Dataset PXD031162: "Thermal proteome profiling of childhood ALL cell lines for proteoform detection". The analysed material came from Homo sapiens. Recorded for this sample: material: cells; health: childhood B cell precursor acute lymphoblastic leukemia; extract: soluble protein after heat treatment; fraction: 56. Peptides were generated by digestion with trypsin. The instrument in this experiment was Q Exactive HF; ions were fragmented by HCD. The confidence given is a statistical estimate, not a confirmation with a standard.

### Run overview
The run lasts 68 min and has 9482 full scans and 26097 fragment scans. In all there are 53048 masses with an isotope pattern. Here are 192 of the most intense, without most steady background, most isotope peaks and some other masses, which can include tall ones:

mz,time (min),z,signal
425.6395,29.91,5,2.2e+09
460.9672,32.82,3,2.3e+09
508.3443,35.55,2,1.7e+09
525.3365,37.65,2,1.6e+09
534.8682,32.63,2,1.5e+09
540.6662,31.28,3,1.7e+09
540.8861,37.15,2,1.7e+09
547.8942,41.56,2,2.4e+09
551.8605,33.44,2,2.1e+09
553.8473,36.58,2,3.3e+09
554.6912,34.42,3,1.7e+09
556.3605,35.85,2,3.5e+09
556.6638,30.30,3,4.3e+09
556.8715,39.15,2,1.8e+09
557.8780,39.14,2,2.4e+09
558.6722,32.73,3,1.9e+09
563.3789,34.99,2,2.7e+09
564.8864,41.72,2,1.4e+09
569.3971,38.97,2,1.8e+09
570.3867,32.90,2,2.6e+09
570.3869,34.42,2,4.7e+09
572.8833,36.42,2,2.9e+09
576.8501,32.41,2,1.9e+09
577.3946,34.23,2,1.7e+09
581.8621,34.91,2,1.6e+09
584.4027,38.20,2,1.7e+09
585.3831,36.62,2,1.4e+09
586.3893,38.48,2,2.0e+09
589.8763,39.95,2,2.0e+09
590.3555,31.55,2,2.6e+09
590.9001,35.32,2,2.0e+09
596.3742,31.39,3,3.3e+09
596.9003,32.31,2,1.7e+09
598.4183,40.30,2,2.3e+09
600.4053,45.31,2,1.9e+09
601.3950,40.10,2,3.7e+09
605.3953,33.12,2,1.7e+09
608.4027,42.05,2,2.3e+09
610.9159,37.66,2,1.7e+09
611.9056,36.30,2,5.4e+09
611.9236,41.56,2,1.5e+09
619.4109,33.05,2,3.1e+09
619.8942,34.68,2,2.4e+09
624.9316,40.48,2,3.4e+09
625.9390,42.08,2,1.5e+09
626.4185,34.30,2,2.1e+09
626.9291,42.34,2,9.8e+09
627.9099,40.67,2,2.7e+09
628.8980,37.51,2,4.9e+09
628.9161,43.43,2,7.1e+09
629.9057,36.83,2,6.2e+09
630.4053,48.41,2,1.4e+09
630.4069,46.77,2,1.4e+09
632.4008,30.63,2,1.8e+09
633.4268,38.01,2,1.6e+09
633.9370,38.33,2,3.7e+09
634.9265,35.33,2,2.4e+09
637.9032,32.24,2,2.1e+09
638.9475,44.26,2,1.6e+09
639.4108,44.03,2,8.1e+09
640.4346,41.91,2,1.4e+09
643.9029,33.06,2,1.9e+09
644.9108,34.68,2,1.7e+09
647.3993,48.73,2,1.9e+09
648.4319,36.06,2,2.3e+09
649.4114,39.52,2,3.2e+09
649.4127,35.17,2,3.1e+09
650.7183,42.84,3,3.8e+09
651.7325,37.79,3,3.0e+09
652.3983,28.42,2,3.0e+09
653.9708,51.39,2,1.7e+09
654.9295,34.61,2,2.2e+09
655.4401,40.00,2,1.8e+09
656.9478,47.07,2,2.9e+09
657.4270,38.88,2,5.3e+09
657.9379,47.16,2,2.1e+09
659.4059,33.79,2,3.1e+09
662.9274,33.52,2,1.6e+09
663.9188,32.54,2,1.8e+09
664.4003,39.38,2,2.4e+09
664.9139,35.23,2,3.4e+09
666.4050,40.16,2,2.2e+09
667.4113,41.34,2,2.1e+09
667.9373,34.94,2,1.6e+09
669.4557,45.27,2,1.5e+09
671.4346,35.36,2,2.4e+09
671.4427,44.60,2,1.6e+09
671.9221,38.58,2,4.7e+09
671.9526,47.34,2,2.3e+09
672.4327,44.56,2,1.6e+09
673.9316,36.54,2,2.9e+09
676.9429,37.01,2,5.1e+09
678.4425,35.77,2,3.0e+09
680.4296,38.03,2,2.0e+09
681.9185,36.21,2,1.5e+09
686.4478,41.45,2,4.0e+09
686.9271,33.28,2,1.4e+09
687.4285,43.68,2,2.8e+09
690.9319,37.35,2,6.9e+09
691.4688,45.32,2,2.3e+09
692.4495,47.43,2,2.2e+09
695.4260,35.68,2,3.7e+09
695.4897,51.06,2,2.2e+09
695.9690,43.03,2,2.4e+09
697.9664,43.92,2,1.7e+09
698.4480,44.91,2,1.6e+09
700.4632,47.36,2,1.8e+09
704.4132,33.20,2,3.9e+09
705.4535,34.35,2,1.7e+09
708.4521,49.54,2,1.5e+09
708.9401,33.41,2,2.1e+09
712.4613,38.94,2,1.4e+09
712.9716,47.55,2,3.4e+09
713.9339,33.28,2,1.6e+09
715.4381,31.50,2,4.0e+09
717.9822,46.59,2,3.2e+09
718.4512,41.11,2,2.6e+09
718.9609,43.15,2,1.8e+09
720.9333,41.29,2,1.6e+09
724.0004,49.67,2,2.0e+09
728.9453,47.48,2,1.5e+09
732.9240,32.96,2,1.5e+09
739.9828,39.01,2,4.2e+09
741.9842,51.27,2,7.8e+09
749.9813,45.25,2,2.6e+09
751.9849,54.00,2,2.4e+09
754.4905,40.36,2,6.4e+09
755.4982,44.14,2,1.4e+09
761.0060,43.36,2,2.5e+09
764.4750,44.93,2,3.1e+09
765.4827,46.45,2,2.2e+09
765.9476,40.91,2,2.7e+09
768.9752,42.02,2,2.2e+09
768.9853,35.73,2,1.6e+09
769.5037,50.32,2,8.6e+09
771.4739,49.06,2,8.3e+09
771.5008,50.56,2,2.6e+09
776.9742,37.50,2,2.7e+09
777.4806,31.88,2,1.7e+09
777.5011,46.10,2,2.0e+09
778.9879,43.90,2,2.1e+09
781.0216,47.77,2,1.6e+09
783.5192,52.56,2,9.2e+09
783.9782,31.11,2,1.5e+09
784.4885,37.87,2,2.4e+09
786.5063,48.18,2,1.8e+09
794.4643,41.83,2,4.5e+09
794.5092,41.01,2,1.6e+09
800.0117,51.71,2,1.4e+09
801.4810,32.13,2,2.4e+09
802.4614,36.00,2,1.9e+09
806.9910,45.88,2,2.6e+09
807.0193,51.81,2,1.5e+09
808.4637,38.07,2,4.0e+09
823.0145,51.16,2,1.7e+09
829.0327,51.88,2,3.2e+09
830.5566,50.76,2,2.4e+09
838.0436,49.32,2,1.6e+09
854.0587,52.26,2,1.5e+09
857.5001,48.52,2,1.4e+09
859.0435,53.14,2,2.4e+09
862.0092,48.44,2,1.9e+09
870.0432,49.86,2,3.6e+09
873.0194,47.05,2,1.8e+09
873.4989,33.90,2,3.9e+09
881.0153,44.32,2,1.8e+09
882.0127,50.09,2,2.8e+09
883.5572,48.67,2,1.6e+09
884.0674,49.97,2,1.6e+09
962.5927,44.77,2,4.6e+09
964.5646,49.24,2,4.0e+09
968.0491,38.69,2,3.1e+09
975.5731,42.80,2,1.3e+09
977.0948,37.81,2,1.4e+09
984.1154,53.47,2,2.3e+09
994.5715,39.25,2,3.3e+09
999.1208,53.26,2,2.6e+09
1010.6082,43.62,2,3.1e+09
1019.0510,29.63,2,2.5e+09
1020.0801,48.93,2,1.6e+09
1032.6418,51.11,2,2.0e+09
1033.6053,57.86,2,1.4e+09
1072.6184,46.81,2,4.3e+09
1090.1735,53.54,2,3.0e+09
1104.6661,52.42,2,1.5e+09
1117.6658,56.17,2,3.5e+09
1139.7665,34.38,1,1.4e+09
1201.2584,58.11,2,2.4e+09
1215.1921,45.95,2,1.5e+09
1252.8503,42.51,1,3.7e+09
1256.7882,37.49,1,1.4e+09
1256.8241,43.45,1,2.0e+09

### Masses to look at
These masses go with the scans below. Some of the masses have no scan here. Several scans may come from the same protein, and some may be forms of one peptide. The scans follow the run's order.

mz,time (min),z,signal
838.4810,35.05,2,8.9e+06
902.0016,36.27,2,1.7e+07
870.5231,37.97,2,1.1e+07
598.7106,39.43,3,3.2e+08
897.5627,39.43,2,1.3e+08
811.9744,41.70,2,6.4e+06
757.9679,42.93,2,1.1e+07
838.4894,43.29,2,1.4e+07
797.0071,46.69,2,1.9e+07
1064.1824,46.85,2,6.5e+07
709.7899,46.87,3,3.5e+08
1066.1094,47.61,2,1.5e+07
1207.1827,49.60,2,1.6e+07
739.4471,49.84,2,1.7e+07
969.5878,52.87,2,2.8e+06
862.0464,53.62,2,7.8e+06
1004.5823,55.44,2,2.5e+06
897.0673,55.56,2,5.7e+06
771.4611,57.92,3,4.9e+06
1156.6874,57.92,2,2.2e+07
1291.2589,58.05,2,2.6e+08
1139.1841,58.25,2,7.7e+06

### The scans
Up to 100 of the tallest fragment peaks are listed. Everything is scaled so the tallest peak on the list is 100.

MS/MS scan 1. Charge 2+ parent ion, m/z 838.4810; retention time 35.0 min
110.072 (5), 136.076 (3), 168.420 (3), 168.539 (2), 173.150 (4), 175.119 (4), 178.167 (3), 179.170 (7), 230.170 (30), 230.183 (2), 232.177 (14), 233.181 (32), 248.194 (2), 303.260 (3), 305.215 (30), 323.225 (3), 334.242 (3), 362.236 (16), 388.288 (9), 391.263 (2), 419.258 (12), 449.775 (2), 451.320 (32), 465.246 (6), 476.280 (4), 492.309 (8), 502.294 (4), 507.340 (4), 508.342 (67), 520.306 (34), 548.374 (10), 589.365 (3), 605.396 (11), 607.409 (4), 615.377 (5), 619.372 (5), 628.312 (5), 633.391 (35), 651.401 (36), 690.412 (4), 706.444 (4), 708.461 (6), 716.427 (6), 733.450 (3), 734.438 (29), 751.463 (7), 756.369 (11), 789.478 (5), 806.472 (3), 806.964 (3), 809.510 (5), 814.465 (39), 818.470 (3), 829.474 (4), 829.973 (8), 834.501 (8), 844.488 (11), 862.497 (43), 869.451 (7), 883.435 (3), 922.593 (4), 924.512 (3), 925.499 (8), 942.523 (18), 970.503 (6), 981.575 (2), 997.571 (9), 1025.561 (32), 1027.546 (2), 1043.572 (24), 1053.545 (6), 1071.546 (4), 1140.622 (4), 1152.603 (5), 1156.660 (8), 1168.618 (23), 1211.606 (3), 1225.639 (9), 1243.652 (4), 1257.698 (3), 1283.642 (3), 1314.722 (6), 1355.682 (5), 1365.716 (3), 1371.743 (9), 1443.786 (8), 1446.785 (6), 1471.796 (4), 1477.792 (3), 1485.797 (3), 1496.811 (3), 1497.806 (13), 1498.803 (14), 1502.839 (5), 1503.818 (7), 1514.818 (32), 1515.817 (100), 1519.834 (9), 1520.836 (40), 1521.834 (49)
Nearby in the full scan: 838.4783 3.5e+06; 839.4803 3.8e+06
Leading candidate: (tmtpro)-GGTLTQYE(me)GK(tmtpro) (confidence 90%)
Peak identities:
* 508.342 = y2
* 862.497 = b6
* 814.465 = y4
* 651.401 = y3
* 633.391 = b4
* 520.306 = b3
* 1025.561 = b7
* 451.320 = y1
* 305.215 = tag ion
* 734.438 = b5
* 1043.572 = y6
* 1168.618 = b8
* 942.523 = y5
* 362.236 = b1
* 419.258 = b2
* 605.396 = a4
* 844.488 = b6-H2O
* 1225.639 = b9
* 997.571 = a7
* 829.973 = prec-NH3 2+
* 925.499 = y5-NH3
* 492.309 = a3
* 834.501 = a6
* 1156.660 = y7
* 1314.722 = y9
* 716.427 = b5-H2O
* 615.377 = b4-H2O
* 706.444 = a5
* 1140.622 = a8
* 829.474 = prec-H2O 2+
* 502.294 = b3-H2O
* 1257.698 = y8
* 334.242 = a1
* 136.076 = immonium Y
* 924.512 = y5-H2O
* 391.263 = a2

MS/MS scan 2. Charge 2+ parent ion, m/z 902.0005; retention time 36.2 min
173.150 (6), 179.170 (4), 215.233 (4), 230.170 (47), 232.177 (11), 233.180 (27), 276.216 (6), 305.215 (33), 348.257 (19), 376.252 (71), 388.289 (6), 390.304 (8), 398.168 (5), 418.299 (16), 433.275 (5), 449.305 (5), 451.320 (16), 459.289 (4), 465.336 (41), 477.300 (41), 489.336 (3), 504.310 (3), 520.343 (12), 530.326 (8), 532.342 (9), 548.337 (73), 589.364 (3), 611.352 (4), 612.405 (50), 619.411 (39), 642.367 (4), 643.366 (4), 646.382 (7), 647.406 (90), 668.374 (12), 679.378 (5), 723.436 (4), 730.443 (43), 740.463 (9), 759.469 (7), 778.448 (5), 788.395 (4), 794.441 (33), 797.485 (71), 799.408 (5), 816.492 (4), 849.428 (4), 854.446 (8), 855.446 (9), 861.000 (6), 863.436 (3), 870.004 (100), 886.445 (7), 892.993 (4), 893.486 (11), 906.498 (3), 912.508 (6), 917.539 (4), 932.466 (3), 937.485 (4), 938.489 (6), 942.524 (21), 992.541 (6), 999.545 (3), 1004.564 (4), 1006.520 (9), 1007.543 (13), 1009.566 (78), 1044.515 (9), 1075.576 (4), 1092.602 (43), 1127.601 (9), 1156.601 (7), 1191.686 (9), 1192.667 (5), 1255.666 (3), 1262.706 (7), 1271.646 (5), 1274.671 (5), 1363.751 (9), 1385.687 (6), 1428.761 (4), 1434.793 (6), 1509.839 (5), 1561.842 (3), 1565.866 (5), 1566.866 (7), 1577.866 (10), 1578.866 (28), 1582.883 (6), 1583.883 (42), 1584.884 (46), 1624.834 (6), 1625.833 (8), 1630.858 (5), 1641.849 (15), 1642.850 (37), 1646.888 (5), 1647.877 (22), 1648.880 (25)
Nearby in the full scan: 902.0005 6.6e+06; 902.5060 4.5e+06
Leading candidate: (tmtpro)-LNGGLGTSMGC(cam)K(tmtpro) (confidence 90%)
Peak identities:
* 305.215 = tag ion
* 451.320 = y1
* 418.299 = b1
* 668.374 = y3
* 893.486 = prec-NH3 2+
* 532.342 = b2
* 1044.515 = y7
* 390.304 = a1
* 646.382 = b4
* 759.469 = b5
* 886.445 = y5
* 1385.687 = y11
* 799.408 = y4
* 1271.646 = y10
* 611.352 = y2
* 816.492 = b6
* 892.993 = prec-H2O 2+
* 917.539 = b7
* 1004.564 = b8
* 589.364 = b3

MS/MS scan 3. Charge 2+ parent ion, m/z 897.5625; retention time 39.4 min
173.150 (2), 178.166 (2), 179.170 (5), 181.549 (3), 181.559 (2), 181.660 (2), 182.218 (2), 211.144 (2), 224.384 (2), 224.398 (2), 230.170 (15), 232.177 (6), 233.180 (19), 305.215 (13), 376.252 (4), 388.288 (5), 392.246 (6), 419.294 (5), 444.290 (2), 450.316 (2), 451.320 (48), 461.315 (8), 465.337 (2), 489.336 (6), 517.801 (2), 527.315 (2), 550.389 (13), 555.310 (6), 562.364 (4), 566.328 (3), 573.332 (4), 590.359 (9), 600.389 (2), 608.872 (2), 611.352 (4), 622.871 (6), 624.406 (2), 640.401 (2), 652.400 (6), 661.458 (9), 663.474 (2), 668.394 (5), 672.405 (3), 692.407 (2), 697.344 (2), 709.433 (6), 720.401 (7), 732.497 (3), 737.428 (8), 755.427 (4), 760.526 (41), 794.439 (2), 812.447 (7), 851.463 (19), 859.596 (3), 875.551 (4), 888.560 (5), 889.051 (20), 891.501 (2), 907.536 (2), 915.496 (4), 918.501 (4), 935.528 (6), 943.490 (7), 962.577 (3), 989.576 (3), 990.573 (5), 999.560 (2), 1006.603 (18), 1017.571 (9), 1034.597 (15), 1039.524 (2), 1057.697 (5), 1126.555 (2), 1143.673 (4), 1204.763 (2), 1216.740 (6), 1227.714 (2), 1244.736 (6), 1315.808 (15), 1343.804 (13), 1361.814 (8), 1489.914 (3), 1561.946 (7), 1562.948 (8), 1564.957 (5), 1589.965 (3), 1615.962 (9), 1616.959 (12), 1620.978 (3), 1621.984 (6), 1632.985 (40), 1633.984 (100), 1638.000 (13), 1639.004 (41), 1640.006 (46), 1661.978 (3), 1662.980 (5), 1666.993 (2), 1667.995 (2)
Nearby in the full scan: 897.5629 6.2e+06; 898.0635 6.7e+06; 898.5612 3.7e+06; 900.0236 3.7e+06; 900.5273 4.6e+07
Leading candidate: (tmtpro)-REFPTVPLVK(tmtpro) (confidence 99%)
Peak identities:
* 451.320 = y1
* 760.526 = y4
* 889.051 = prec-NH3 2+
* 1006.603 = a6
* 1034.597 = b6
* 1315.808 = y9-H2O
* 550.389 = y2
* 305.215 = tag ion
* 1343.804 = b9
* 1017.571 = b6-NH3
* 590.359 = b2
* 461.315 = b1
* 737.428 = b3
* 720.401 = b3-NH3
* 935.528 = b5
* 1244.736 = b8
* 622.871 = b8 2+
* 1216.740 = a8
* 709.433 = a3
* 1057.697 = y7
* 888.560 = prec-H2O 2+
* 918.501 = b5-NH3
* 562.364 = a2
* 573.332 = b2-NH3
* 566.328 = b7 2+
* 672.405 = b9 2+
* 859.596 = y5
* 907.536 = a5
* 517.801 = b6 2+
* 1204.763 = y8
* 663.474 = y3
* 1227.714 = b8-NH3

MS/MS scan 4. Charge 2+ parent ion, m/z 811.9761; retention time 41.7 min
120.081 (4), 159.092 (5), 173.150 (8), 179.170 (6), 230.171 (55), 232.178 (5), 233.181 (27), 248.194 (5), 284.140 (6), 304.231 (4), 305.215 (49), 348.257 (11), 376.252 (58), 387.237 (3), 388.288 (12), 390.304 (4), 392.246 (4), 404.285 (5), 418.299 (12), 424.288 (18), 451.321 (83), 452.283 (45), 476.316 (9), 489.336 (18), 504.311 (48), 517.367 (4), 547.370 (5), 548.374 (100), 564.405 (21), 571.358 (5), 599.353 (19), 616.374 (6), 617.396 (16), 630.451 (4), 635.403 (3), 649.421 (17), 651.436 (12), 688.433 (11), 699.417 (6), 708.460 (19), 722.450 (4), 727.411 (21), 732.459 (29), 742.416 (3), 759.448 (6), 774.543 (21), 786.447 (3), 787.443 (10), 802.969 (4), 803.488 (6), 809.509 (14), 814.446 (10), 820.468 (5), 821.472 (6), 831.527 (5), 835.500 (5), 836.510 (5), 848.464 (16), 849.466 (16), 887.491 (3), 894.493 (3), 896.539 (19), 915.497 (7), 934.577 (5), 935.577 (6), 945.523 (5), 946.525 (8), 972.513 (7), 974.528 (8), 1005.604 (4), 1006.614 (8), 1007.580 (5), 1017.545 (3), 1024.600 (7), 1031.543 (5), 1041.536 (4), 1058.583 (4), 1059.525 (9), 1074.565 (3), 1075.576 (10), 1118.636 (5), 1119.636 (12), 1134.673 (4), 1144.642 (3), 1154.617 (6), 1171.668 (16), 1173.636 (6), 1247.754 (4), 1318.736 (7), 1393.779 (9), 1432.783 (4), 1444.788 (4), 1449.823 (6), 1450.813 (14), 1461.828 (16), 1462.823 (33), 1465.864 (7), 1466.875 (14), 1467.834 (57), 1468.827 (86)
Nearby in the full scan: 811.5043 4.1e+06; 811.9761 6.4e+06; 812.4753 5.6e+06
Leading candidate: (tmtpro)-FFQSTGSLK(tmtpro) (confidence 99%)
Peak identities:
* 451.321 = y1
* 305.215 = tag ion
* 452.283 = b1
* 564.405 = y2
* 727.411 = b3
* 708.460 = y4
* 896.539 = y6
* 599.353 = b2
* 424.288 = a1
* 1171.668 = y8
* 809.509 = y5
* 651.436 = y3
* 814.446 = b4
* 1024.600 = y7
* 915.497 = b5
* 972.513 = b6
* 1154.617 = b8-H2O
* 699.417 = a3
* 571.358 = a2
* 1007.580 = y7-NH3
* 802.969 = prec-H2O 2+
* 120.081 = immonium F
* 1041.536 = b7-H2O
* 786.447 = a4
* 887.491 = a5

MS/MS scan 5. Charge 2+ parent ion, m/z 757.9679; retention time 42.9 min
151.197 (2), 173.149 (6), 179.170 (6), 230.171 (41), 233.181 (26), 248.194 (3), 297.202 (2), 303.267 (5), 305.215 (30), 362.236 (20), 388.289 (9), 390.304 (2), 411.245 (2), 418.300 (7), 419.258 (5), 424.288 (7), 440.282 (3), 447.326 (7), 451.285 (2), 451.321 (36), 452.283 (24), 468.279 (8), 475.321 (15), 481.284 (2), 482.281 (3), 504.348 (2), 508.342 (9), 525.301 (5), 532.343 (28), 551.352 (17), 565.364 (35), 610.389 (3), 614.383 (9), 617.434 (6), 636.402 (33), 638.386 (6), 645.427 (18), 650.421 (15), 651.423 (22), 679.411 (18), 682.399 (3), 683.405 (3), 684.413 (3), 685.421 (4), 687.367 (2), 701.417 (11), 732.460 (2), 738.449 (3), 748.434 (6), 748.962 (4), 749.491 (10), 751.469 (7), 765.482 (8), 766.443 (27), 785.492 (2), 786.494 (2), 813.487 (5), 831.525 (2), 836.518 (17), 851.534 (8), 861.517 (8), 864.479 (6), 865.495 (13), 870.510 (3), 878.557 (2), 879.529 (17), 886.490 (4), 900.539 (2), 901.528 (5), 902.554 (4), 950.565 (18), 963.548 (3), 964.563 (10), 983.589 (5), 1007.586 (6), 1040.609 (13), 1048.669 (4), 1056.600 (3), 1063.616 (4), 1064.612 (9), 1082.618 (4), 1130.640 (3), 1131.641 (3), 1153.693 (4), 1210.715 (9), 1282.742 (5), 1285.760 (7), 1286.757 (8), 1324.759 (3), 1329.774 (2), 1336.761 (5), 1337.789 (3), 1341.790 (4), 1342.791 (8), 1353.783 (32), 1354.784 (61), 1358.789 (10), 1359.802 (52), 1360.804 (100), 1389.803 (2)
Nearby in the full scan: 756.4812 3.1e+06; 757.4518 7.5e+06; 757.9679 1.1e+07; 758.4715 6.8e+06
Leading candidate: (tmtpro)-GLGFSIAGGK(tmtpro) (confidence 99%)
Peak identities:
* 451.321 = y1
* 565.364 = y3
* 636.402 = y4
* 305.215 = tag ion
* 532.343 = b3
* 766.443 = b5
* 362.236 = b1
* 679.411 = b4
* 950.565 = b7
* 836.518 = y6
* 879.529 = b6
* 475.321 = b2
* 1040.609 = y8
* 749.491 = y5
* 508.342 = y2
* 1064.612 = b9
* 861.517 = b6-H2O
* 851.534 = a6
* 447.326 = a2
* 748.434 = b5-H2O
* 1007.586 = b8
* 983.589 = y7
* 748.962 = prec-H2O 2+
* 1153.693 = y9
* 738.449 = a5
* 732.460 = y5-NH3
* 504.348 = a3

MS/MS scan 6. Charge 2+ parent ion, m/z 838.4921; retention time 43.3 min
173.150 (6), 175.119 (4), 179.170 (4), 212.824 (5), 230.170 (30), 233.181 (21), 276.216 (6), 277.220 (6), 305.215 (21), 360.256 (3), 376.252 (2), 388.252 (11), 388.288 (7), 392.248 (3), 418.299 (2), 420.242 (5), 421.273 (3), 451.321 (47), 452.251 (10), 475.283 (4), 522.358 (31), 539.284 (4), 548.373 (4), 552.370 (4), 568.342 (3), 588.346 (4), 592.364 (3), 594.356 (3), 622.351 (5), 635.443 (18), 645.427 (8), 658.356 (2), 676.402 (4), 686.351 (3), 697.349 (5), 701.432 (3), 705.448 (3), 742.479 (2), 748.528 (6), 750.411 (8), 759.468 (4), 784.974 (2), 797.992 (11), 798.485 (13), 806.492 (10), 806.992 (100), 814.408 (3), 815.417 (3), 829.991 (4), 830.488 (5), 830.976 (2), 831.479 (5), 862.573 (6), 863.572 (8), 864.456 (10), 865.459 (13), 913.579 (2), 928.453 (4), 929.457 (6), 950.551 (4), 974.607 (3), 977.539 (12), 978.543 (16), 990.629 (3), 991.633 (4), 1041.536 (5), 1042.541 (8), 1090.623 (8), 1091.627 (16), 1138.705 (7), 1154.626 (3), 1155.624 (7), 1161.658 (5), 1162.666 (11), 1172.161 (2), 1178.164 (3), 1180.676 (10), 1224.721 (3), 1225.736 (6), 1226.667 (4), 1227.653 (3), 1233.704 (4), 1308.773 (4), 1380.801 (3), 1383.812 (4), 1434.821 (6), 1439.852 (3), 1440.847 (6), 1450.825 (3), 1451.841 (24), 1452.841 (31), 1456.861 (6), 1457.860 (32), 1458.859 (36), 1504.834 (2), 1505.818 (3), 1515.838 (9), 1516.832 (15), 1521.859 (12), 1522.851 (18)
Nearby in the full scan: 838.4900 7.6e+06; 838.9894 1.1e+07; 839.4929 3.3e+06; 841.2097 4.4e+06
Leading candidate: (tmtpro)-M(ox)SFQNLLAK(tmtpro) (confidence 99%)
Peak identities:
* 451.321 = y1
* 522.358 = y2
* 305.215 = tag ion
* 635.443 = y3
* 977.539 = b6-CH4SO
* 806.492 = prec-CH4SO 2+
* 452.251 = b1
* 864.456 = b5-CH4SO
* 750.411 = b4-CH4SO
* 1090.623 = b7-CH4SO
* 862.573 = y5
* 748.528 = y4
* 1161.658 = b8-CH4SO
* 622.351 = b3-CH4SO
* 1041.536 = b6
* 928.453 = b5
* 475.283 = b2-CH4SO
* 991.633 = y6 M+1
* 539.284 = b2
* 990.629 = y6
* 686.351 = b3
* 1154.626 = b7
* 814.408 = b4
* 1224.721 = y8
* 658.356 = a3

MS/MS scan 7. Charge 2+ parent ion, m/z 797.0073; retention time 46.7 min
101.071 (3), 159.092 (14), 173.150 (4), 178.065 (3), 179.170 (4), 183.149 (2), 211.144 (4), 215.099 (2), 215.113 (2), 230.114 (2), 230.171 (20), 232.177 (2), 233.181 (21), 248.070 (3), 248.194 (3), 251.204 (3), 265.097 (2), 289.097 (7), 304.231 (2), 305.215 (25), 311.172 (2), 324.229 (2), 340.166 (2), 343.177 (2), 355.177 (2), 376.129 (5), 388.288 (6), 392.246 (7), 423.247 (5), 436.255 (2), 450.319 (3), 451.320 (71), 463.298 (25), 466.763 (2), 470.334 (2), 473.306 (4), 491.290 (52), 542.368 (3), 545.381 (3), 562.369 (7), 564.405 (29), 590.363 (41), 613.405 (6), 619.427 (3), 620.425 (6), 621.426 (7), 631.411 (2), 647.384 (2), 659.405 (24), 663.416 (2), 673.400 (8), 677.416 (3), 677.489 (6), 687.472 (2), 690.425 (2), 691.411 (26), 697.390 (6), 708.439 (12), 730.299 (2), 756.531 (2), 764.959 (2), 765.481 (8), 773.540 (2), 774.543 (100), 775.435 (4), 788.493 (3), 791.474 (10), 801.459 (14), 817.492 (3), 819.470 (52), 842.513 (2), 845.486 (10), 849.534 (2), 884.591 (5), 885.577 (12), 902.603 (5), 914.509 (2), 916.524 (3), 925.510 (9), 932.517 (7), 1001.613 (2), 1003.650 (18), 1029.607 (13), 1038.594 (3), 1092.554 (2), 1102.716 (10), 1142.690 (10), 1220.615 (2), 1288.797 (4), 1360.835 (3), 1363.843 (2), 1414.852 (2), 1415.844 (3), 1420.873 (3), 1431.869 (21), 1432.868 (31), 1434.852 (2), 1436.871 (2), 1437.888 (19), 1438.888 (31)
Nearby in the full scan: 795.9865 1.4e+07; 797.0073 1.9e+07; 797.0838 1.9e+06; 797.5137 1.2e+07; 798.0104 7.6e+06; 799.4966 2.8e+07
Leading candidate: (tmtpro)-WVTQPLLK(tmtpro) (confidence 99%)
Peak identities:
* 774.543 = y4
* 451.320 = y1
* 491.290 = b1
* 819.470 = b4
* 590.363 = b2
* 564.405 = y2
* 691.411 = b3
* 463.298 = a1
* 305.215 = tag ion
* 1003.650 = y6
* 159.092 = immonium W
* 801.459 = b4-H2O
* 1029.607 = b6
* 885.577 = y5-NH3
* 1142.690 = b7
* 1102.716 = y7
* 791.474 = a4
* 673.400 = b3-H2O
* 562.369 = a2
* 677.489 = y3
* 902.603 = y5
* 211.144 = internal PL
* 788.493 = prec-NH3 2+
* 916.524 = b5
* 101.071 = immonium Q
* 230.114 = internal TQ
* 1001.613 = a6
* 756.531 = y4-H2O
* 324.229 = internal PLL
* 183.149 = internal PL-CO
* 663.416 = a3

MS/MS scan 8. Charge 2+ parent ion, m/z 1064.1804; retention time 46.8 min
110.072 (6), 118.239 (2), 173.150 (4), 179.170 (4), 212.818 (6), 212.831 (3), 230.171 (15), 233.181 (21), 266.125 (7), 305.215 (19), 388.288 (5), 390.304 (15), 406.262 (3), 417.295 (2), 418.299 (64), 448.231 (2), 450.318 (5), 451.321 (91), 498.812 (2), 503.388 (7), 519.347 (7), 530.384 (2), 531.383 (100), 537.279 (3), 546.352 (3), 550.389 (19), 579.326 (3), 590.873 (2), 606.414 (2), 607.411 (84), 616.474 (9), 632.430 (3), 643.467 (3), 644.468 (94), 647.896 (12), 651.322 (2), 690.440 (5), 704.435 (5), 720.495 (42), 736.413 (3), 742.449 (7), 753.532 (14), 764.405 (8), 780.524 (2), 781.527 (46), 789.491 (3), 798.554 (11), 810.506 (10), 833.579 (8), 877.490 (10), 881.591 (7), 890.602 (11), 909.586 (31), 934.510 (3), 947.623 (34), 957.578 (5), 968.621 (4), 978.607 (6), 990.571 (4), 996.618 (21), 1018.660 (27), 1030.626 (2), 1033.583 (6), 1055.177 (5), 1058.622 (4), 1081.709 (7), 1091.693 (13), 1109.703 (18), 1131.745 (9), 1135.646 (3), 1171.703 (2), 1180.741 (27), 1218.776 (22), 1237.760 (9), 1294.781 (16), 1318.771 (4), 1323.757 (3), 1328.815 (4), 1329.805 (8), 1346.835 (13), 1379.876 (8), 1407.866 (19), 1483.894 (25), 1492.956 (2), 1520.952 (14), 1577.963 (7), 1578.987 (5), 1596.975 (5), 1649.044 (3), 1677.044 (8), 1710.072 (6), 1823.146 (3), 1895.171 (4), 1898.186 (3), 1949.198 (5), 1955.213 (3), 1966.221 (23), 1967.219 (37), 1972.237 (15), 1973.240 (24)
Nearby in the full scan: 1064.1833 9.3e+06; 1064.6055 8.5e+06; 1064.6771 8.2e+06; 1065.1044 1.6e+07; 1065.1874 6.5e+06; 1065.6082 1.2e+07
Leading candidate: (tmtpro)-LLIHQSLAGGIIGVK(tmtpro) (confidence 99%)
Peak identities:
* 531.383 = b2
* 644.468 = b3
* 451.321 = y1
* 607.411 = y3
* 418.299 = b1
* 781.527 = b4
* 720.495 = y4
* 947.623 = y7
* 909.586 = b5
* 1180.741 = b8
* 1018.660 = y8
* 1483.894 = y12
* 1218.776 = y10
* 996.618 = b6
* 305.215 = tag ion
* 1407.866 = b11
* 550.389 = y2
* 1109.703 = b7
* 1294.781 = b10
* 390.304 = a1
* 753.532 = a4
* 1520.952 = b12
* 1346.835 = y11
* 1091.693 = b7-H2O
* 647.896 = b10 2+
* 890.602 = y6
* 1131.745 = y9
* 616.474 = a3
* 1237.760 = b9
* 1677.044 = b14
* 1379.876 = a11
* 833.579 = y5
* 1329.805 = y11-NH3
* 1577.963 = b13
* 742.449 = y12 2+
* 881.591 = a5
* 1081.709 = a7
* 266.125 = internal HQ
* 503.388 = a2
* 978.607 = b6-H2O
* 110.072 = immonium H
* 1710.072 = y14
* 1596.975 = y13
* 704.435 = b11 2+
* 1055.177 = prec-H2O 2+
* 968.621 = a6
* 1328.815 = y11-H2O
* 1649.044 = a14
* 789.491 = b13 2+
* 546.352 = b7-H2O 2+
* 590.873 = b8 2+
* 1492.956 = a12

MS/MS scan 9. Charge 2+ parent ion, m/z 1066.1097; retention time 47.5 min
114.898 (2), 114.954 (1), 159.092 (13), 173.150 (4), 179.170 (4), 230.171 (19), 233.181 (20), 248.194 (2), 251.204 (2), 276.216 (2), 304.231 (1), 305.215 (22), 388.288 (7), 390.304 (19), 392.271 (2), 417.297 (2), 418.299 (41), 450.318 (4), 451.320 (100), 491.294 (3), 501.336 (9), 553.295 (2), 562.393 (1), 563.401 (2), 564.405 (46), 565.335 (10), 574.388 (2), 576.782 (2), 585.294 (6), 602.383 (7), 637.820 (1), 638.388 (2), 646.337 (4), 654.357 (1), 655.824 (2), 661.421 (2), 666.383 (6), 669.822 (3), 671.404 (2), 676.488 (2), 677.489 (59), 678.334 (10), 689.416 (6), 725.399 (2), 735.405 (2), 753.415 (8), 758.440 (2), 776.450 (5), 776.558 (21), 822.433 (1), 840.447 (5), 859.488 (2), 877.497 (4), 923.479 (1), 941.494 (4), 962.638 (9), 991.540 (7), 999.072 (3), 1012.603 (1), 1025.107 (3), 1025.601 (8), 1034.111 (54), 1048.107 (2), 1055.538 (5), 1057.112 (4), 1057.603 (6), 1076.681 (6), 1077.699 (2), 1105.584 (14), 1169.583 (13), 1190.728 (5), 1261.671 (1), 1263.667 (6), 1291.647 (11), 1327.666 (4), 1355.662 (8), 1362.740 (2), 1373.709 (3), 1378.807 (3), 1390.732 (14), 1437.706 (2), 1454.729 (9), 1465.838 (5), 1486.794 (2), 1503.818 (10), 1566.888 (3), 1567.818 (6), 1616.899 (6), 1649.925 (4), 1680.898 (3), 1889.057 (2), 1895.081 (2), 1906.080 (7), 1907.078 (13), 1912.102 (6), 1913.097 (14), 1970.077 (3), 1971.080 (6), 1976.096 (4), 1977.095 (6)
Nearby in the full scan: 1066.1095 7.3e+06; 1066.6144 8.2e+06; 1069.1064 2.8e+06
Leading candidate: (tmtpro)-LM(ox)TSSTNNWVLIK(tmtpro) (confidence 99%)
Peak identities:
* 451.320 = y1
* 677.489 = y3
* 1034.111 = prec-CH4SO 2+
* 564.405 = y2
* 418.299 = b1
* 305.215 = tag ion
* 776.558 = y4
* 390.304 = a1
* 1390.732 = b10-CH4SO
* 1105.584 = b8-CH4SO
* 1169.583 = b8
* 159.092 = immonium W
* 565.335 = b2
* 1503.818 = b11-CH4SO
* 962.638 = y5
* 501.336 = b2-CH4SO
* 1454.729 = b10
* 753.415 = b4
* 1355.662 = b9
* 602.383 = b3-CH4SO
* 991.540 = b7-CH4SO
* 1616.899 = b12-CH4SO
* 689.416 = b4-CH4SO
* 666.383 = b3
* 1057.603 = prec-NH3 2+
* 1076.681 = y6
* 1567.818 = b11
* 1055.538 = b7
* 840.447 = b5
* 1465.838 = y10
* 1190.728 = y7
* 776.450 = b5-CH4SO
* 1057.112 = prec-H2O 2+
* 1327.666 = a9
* 877.497 = b6-CH4SO
* 941.494 = b6
* 1649.925 = y12-CH4SO
* 1680.898 = b12
* 1378.807 = y9
* 1566.888 = y11
* 1437.706 = b10-NH3
* 638.388 = a3
* 735.405 = b4-H2O
* 923.479 = b6-H2O
* 822.433 = b5-H2O

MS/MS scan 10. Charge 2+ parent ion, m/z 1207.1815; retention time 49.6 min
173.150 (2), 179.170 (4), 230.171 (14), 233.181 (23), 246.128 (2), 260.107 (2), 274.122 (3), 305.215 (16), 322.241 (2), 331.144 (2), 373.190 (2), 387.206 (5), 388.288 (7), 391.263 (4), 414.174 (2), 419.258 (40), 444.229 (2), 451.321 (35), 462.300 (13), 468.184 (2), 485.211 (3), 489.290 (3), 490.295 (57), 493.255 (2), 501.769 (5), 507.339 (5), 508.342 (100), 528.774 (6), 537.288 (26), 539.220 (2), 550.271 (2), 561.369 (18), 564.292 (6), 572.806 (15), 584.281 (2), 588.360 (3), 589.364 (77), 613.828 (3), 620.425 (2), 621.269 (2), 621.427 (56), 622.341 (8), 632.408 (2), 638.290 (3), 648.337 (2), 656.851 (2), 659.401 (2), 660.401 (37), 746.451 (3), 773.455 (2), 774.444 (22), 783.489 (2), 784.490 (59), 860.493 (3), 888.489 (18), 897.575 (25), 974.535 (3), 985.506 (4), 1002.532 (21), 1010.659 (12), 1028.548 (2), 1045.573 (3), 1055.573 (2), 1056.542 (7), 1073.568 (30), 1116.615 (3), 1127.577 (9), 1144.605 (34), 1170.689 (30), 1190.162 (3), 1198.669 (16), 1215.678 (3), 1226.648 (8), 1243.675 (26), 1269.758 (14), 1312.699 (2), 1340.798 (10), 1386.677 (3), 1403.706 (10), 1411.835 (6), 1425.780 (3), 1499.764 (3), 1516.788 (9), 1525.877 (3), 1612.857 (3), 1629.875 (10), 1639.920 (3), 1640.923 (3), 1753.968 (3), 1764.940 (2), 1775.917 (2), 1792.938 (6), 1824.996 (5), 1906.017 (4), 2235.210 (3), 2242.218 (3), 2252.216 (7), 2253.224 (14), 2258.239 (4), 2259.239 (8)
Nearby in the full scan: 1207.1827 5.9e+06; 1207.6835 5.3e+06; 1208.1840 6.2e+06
Leading candidate: (tmtpro)-NAVANNNAAVC(cam)LLYLGK(tmtpro) (confidence 99%)
Peak identities:
* 508.342 = y2
* 589.364 = b3
* 784.490 = y4
* 490.295 = b2
* 621.427 = y3
* 419.258 = b1
* 660.401 = b4
* 451.321 = y1
* 1144.605 = b9
* 1170.689 = y7
* 1073.568 = b8
* 1243.675 = b10
* 897.575 = y5
* 774.444 = b5
* 1002.532 = b7
* 561.369 = a3
* 888.489 = b6
* 1198.669 = prec-NH3 2+
* 305.215 = tag ion
* 1269.758 = y8
* 462.300 = a2
* 1010.659 = y6
* 1340.798 = y9
* 1629.875 = b13
* 1403.706 = b11
* 1127.577 = b9-NH3
* 1516.788 = b12
* 1226.648 = b10-NH3
* 1056.542 = b8-NH3
* 1792.938 = b14
* 1411.835 = y10
* 387.206 = internal C(cam)LL
* 1824.996 = y14
* 391.263 = a1
* 985.506 = b7-NH3
* 1906.017 = b15
* 1045.573 = a8
* 1753.968 = y13
* 1525.877 = y11
* 274.122 = internal C(cam)L
* 1386.677 = b11-NH3
* 1640.923 = y12 M+1
* 1612.857 = b13-NH3
* 1499.764 = b12-NH3
* 1215.678 = a10
* 974.535 = a7
* 1639.920 = y12
* 746.451 = a5
* 860.493 = a6
* 1116.615 = a9
* 632.408 = a4
* 550.271 = internal C(cam)LLY
* 373.190 = internal VC(cam)L
* 1775.917 = b14-NH3
* 1764.940 = a14
* 260.107 = internal VC(cam)
* 331.144 = internal AVC(cam)
* 246.128 = internal C(cam)L-CO
* 414.174 = internal ANNN
* 444.229 = internal AVC(cam)L

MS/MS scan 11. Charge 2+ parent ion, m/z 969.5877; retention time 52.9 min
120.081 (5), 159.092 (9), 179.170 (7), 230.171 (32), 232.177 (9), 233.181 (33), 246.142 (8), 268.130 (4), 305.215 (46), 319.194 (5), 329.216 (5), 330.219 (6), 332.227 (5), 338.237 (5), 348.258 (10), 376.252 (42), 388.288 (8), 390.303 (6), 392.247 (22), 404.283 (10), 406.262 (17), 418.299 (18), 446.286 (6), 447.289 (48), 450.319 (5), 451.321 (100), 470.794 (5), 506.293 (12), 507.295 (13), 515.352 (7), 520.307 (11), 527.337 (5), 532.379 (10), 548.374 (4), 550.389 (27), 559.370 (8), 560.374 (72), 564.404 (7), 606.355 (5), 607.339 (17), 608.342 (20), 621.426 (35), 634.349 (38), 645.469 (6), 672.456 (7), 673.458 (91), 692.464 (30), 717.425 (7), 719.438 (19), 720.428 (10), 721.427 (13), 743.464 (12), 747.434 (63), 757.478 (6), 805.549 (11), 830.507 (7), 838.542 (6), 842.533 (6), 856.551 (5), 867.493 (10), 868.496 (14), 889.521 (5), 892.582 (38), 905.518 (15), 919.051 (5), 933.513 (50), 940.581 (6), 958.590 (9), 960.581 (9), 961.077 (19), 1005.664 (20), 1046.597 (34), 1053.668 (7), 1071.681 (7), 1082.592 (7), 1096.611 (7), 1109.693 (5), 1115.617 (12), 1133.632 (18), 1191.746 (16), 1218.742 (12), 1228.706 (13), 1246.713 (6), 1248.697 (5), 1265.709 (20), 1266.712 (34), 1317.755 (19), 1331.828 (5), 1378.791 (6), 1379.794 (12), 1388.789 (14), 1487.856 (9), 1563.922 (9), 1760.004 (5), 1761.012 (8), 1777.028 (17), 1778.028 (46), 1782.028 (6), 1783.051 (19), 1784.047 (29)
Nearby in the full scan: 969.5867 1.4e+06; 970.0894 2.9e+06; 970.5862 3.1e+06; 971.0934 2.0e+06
Leading candidate: (tmtpro)-TNNLWISLAAVK(tmtpro) (confidence 99%)
Peak identities:
* 451.321 = y1
* 747.434 = b4
* 933.513 = b5
* 305.215 = tag ion
* 634.349 = b3
* 892.582 = y6
* 621.426 = y3
* 1046.597 = b6
* 692.464 = y4
* 550.389 = y2
* 1005.664 = y7
* 961.077 = prec-NH3 2+
* 1317.755 = b9
* 719.438 = a4
* 1133.632 = b7
* 406.262 = b1
* 1191.746 = y8
* 905.518 = a5
* 1388.789 = b10
* 1228.706 = b8-H2O
* 1115.617 = b7-H2O
* 805.549 = y5
* 520.307 = b2
* 532.379 = y2-H2O
* 1487.856 = b11
* 159.092 = immonium W
* 960.581 = prec-H2O 2+
* 1246.713 = b8
* 606.355 = a3

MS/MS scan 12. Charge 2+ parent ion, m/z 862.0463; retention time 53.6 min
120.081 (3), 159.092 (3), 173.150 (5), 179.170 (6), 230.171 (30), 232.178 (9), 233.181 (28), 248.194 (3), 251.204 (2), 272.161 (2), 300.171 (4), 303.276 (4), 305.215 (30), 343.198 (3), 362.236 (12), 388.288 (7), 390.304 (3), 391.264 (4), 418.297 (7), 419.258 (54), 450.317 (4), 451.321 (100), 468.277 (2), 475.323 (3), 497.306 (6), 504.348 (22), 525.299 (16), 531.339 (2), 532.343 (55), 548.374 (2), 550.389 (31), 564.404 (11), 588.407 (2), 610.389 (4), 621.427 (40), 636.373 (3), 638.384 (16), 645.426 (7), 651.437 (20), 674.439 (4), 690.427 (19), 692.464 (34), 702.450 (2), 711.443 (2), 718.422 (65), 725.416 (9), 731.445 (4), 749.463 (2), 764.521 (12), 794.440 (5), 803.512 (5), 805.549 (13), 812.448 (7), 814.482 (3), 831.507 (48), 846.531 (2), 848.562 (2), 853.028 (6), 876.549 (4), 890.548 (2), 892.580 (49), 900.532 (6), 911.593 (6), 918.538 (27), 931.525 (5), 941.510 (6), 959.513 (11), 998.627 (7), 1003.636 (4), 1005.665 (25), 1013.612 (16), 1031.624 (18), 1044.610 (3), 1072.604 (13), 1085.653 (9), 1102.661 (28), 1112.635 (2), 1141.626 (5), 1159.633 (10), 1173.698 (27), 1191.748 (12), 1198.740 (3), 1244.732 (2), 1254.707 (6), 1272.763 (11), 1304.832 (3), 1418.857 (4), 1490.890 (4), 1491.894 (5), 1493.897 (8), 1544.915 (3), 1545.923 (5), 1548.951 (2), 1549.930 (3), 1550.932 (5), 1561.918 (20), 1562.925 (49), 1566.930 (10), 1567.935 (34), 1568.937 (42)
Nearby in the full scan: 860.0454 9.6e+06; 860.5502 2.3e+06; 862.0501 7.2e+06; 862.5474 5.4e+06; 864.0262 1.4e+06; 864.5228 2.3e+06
Compared with scan 11, this peptide measures about 215.08 Da lighter. Recurring here: that scan's y1, y2, y3, y4, y5, y6, y7 and y8. Moved by the same mass: scan 11's b3 to 419.258 (b1 here), b4 to 532.343 (b2 here), b5 to 718.422 (b3 here), b6 to 831.507 (b4 here), b7 to 918.538 (b5 here).
Leading candidate: (tmtpro)-NLWISLAAVK(tmtpro) (confidence 99%)
Peak identities:
* 451.321 = y1
* 718.422 = b3
* 532.343 = b2
* 419.258 = b1
* 892.580 = y6
* 831.507 = b4
* 621.427 = y3
* 692.464 = y4
* 550.389 = y2
* 305.215 = tag ion
* 1102.661 = b7
* 1173.698 = b8
* 918.538 = b5
* 1005.665 = y7
* 504.348 = a2
* 690.427 = a3
* 1031.624 = b6
* 1013.612 = b6-H2O
* 805.549 = y5
* 1191.748 = y8
* 1272.763 = b9
* 900.532 = b5-H2O
* 803.512 = a4
* 391.264 = a1
* 300.171 = internal LW
* 1304.832 = y9
* 343.198 = internal SLAA
* 159.092 = immonium W
* 814.482 = b4-NH3
* 272.161 = internal SLA
* 890.548 = a5

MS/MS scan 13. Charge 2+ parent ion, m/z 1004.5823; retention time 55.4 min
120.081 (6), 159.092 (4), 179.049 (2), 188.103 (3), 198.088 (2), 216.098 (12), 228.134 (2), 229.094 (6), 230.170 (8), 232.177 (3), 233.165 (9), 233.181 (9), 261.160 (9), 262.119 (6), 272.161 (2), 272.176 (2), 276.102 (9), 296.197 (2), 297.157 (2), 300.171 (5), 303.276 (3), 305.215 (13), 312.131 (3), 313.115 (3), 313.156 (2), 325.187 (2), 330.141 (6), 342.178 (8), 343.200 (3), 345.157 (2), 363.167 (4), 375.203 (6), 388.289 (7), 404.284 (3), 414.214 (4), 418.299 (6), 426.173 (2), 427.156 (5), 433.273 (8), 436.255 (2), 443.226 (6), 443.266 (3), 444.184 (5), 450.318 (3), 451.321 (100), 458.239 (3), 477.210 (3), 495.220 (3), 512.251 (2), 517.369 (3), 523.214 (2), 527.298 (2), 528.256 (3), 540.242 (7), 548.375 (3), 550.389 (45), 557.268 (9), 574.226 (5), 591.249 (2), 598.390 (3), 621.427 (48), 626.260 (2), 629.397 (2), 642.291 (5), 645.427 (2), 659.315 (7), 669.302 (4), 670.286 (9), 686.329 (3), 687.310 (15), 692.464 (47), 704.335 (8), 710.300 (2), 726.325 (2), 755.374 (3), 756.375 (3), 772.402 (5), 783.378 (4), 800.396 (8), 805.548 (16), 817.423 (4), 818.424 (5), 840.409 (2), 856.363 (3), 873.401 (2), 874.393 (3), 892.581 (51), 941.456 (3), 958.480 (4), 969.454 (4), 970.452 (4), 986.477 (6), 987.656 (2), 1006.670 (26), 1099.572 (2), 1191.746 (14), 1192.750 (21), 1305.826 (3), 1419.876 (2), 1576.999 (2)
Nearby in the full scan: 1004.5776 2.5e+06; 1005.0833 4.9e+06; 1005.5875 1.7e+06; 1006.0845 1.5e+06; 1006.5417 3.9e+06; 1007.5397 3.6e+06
Against scan 11, this peptide measures about 69.99 Da heavier. The peaks in common include scan 11's y1, y2, y3, y4, y5, y6 and y8. Shifted by that mass: that scan's b3 to 704.335 (b6 here), b4 to 817.423 (b7 here).
Leading candidate: IFNTNNLWISLAAVK(tmtpro) (confidence 99%)
Peak identities:
* 451.321 = y1
* 892.581 = y6
* 621.427 = y3
* 692.464 = y4
* 550.389 = y2
* 805.548 = y5
* 687.310 = b6-NH3
* 1191.746 = y8
* 305.215 = tag ion
* 216.098 = internal NT
* 261.160 = b2
* 233.165 = a2
* 800.396 = b7-NH3
* 342.178 = internal NNL
* 704.335 = b6
* 375.203 = b3
* 986.477 = b8-NH3
* 443.226 = internal TNNL
* 229.094 = internal NN
* 120.081 = immonium F
* 330.141 = internal NTN
* 262.119 = internal FN
* 444.184 = internal NTNN
* 300.171 = internal LW
* 363.167 = internal FNT
* 159.092 = immonium W
* 817.423 = b7
* 414.214 = internal NLW
* 188.103 = internal NT-CO
* 686.329 = b6-H2O
* 312.131 = internal NTN-H2O
* 477.210 = internal FNTN
* 343.200 = internal SLAA
* 458.239 = b4-H2O
* 528.256 = internal NNLW
* 345.157 = internal FNT-H2O
* 272.176 = internal LW-CO
* 228.134 = internal NL
* 272.161 = internal SLA
* 198.088 = internal NT-H2O
* 987.656 = y7-H2O
* 527.298 = internal NLWI

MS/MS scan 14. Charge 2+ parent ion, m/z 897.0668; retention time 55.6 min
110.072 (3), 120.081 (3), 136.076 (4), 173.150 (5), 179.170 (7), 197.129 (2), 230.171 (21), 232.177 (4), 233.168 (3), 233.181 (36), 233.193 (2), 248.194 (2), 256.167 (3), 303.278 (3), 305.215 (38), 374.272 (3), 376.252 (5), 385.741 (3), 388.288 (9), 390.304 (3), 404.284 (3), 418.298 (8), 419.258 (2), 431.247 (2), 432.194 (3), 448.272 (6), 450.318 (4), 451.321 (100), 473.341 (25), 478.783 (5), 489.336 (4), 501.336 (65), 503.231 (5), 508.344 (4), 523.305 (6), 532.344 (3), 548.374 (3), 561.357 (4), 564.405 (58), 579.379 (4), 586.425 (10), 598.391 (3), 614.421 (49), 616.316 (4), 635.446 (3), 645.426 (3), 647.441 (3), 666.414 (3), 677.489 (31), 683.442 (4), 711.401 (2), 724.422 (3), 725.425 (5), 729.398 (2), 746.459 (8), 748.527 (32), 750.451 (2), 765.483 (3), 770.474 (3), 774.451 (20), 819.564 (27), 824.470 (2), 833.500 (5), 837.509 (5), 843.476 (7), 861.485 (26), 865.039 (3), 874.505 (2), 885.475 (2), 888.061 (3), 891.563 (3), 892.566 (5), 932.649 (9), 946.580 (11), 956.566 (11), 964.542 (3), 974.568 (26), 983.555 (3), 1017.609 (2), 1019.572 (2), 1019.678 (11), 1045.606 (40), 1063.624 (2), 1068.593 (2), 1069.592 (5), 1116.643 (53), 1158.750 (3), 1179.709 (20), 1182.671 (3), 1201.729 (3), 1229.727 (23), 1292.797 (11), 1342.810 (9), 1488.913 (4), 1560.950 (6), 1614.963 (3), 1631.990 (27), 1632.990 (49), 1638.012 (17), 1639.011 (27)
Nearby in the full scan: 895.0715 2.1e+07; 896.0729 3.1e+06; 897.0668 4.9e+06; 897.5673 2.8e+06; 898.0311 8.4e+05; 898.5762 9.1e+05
Leading candidate: (tmtpro)-PVIC(cam)SLAAIIK(tmtpro) (confidence 99%)
Peak identities:
* 451.321 = y1
* 501.336 = b2
* 564.405 = y2
* 1116.643 = b8
* 614.421 = b3
* 1045.606 = b7
* 305.215 = tag ion
* 748.527 = y4
* 677.489 = y3
* 819.564 = y5
* 974.568 = b6
* 861.485 = b5
* 473.341 = a2
* 1229.727 = b9
* 774.451 = b4
* 1179.709 = y8
* 1019.678 = y7
* 956.566 = b6-H2O
* 1292.797 = y9
* 586.425 = a3
* 932.649 = y6
* 1342.810 = b10
* 746.459 = a4
* 843.476 = b5-H2O
* 432.194 = internal C(cam)SLA
* 1201.729 = a9
* 374.272 = a1
* 256.167 = internal LAA
* 888.061 = prec-H2O 2+
* 1017.609 = a7

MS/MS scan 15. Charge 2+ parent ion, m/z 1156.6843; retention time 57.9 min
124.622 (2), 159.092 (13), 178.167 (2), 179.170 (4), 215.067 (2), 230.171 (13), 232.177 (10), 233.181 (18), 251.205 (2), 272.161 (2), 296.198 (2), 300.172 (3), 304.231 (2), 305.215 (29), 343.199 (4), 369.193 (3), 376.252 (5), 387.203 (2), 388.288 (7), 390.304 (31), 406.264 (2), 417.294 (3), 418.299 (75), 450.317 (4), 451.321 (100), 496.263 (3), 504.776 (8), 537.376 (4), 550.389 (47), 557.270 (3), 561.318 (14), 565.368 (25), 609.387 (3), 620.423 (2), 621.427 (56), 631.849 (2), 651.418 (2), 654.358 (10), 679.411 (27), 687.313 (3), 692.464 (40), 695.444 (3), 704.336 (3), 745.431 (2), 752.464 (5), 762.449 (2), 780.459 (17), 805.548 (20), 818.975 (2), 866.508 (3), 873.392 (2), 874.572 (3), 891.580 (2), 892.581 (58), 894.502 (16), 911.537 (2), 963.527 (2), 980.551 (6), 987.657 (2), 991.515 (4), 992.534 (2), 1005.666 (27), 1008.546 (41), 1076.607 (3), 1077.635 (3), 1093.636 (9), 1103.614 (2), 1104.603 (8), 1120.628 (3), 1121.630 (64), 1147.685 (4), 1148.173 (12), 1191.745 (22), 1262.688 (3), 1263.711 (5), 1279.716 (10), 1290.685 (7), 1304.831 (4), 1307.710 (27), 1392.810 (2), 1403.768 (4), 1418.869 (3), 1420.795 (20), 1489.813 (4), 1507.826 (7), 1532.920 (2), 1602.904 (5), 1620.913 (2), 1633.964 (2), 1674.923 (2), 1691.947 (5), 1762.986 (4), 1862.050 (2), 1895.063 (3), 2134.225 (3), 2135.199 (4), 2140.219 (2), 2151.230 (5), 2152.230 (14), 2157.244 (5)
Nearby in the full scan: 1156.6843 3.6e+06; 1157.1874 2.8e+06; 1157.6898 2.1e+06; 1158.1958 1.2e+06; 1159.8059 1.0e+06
Relative to scan 13, the neutral mass is about 304.20 Da heavier. The peaks in common include scan 13's y1, y2, y3, y4, y5, y6 and y8. Shifted by that mass: scan 13's b2 to 565.368, b3 to 679.411, b6 to 1008.546, b7 to 1121.630.
Leading candidate: (tmtpro)-IFNTNNLWISLAAVK(tmtpro) (confidence 99%)
Peak identities:
* 451.321 = y1
* 418.299 = b1
* 1121.630 = b7
* 892.581 = y6
* 621.427 = y3
* 550.389 = y2
* 1008.546 = b6
* 692.464 = y4
* 390.304 = a1
* 305.215 = tag ion
* 1005.666 = y7
* 679.411 = b3
* 1307.710 = b8
* 565.368 = b2
* 1191.745 = y8
* 1420.795 = b9
* 805.548 = y5
* 780.459 = b4
* 894.502 = b5
* 159.092 = immonium W
* 1148.173 = prec-NH3 2+
* 1279.716 = a8
* 1093.636 = a7
* 1104.603 = b7-NH3
* 1507.826 = b10
* 1290.685 = b8-NH3
* 980.551 = a6
* 1691.947 = b12
* 1602.904 = b11-H2O
* 752.464 = a4
* 1489.813 = b10-H2O
* 991.515 = b6-NH3
* 1304.831 = y9
* 1403.768 = b9-NH3
* 537.376 = a2
* 1147.685 = prec-H2O 2+
* 1762.986 = b13
* 343.199 = internal SLAA
* 1895.063 = y14
* 1418.869 = y10
* 369.193 = internal WIS-H2O
* 874.572 = y6-H2O
* 866.508 = a5
* 300.172 = internal LW
* 1862.050 = b14
* 1674.923 = b12-NH3
* 1103.614 = b7-H2O
* 1532.920 = y11
* 651.418 = a3
* 1620.913 = b11
* 762.449 = b4-H2O
* 1633.964 = y12
* 272.161 = internal SLA
* 987.657 = y7-H2O
* 387.203 = internal WIS

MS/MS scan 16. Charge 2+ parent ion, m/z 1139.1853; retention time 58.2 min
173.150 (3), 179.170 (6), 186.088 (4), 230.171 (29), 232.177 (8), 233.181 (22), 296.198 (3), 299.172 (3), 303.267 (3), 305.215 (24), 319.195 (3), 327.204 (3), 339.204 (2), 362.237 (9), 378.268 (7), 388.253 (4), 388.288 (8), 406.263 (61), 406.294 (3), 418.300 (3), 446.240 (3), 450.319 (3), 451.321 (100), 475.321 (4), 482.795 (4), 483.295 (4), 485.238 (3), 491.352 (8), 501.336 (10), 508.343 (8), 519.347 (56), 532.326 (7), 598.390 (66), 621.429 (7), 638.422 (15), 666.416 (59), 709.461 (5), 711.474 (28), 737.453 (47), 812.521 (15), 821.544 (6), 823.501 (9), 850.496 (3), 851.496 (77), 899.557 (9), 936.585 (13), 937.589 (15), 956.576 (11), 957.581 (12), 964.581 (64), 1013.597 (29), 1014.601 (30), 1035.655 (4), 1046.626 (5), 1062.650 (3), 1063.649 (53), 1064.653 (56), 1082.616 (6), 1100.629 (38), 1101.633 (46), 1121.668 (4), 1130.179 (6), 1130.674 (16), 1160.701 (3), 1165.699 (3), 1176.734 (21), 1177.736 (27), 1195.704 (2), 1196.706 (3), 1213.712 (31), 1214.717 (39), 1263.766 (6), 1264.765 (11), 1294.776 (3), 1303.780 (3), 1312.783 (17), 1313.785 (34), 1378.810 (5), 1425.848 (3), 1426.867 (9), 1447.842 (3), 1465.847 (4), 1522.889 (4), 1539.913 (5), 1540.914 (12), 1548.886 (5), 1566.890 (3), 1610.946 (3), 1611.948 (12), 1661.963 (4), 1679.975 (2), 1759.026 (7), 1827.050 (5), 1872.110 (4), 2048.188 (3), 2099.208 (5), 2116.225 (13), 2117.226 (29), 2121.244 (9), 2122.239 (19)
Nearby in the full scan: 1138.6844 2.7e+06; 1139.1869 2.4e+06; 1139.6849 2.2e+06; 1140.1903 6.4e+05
Leading candidate: (tmtpro)-TLFANIVLSGGSTLFK(tmtpro) isolated at M+1 (confidence 99%)
Peak identities:
* 451.321 = y1
* 851.496 = b5
* 598.390 = y2
* 964.581 = b6
* 406.263 = b1
* 666.416 = b3
* 519.347 = b2
* 1064.653 = b7 M+1
* 1063.649 = b7
* 737.453 = b4
* 1101.633 = y8 M+1
* 1214.717 = y9 M+1
* 1100.629 = y8
* 1313.785 = y10 M+1
* 1213.712 = y9
* 1014.601 = y7 M+1
* 1013.597 = y7
* 711.474 = y3
* 1177.736 = b8 M+1
* 305.215 = tag ion
* 1176.734 = b8
* 1312.783 = y10
* 937.589 = a6 M+1
* 812.521 = y4
* 638.422 = a3
* 936.585 = a6
* 1611.948 = y13 M+1
* 1540.914 = y12 M+1
* 957.581 = y6 M+1
* 956.576 = y6
* 1264.765 = b9 M+1
* 501.336 = b2-H2O
* 899.557 = y5
* 823.501 = a5
* 491.352 = a2
* 378.268 = a1
* 1263.766 = b9
* 1082.616 = y8-H2O
* 1539.913 = y12
* 1046.626 = b7-NH3
* 709.461 = a4
* 1035.655 = a7
* 1522.889 = y12-NH3
* 186.088 = internal AN
* 327.204 = internal NIV
* 1610.946 = y13
* 299.172 = internal ANI
* 1294.776 = y10-H2O
* 446.240 = internal LFAN
* 1196.706 = y9-H2O M+1
* 1195.704 = y9-H2O

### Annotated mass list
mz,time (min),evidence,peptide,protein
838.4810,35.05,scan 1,(tmtpro)-GGTLTQYE(me)GK(tmtpro),UGP2
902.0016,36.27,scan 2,(tmtpro)-LNGGLGTSMGC(cam)K(tmtpro),UGP2
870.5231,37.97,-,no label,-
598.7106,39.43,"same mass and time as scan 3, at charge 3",(tmtpro)-REFPTVPLVK(tmtpro),UGP2
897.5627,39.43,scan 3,(tmtpro)-REFPTVPLVK(tmtpro),UGP2
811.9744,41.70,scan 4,(tmtpro)-FFQSTGSLK(tmtpro),MSH3
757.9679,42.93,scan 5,(tmtpro)-GLGFSIAGGK(tmtpro),SCRIB
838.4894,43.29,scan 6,(tmtpro)-M(ox)SFQNLLAK(tmtpro),AP3D1
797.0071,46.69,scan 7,(tmtpro)-WVTQPLLK(tmtpro),MSH3
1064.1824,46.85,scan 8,(tmtpro)-LLIHQSLAGGIIGVK(tmtpro),HNRNPK
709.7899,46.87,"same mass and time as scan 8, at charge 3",(tmtpro)-LLIHQSLAGGIIGVK(tmtpro),HNRNPK
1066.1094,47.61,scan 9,(tmtpro)-LM(ox)TSSTNNWVLIK(tmtpro),AP3D1
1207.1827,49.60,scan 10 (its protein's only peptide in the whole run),(tmtpro)-NAVANNNAAVC(cam)LLYLGK(tmtpro),TRAPPC12 (rests on one peptide)
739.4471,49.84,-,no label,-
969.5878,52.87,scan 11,(tmtpro)-TNNLWISLAAVK(tmtpro),UGP2
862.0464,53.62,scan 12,(tmtpro)-NLWISLAAVK(tmtpro),UGP2
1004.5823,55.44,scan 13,IFNTNNLWISLAAVK(tmtpro),UGP2
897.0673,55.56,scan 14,(tmtpro)-PVIC(cam)SLAAIIK(tmtpro),MSH3
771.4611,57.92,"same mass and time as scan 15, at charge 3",(tmtpro)-IFNTNNLWISLAAVK(tmtpro),UGP2
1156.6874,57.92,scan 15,(tmtpro)-IFNTNNLWISLAAVK(tmtpro),UGP2
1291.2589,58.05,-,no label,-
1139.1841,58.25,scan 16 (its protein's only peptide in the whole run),(tmtpro)-TLFANIVLSGGSTLFK(tmtpro) isolated at M+1,ACTR1B (rests on one peptide)

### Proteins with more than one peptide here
- Scans 1, 2, 3, 11, 12, 13 and 15: 6 peptides of UTP--glucose-1-phosphate uridylyltransferase (UGP2, Q16851). These scans cover residues 113-124, 292-301, 326-340 and 422-431 of its 508 residues.
- Scans 4, 7 and 14: 3 peptides of DNA mismatch repair protein Msh3 (MSH3, P20585). These scans cover residues 27-35, 498-508 and 579-586 of its 1137 residues.
- Scans 6 and 9: 2 peptides of AP-3 complex subunit delta-1 (AP3D1, O14617). These scans cover residues 228-240 and 1079-1087 of its 1153 residues.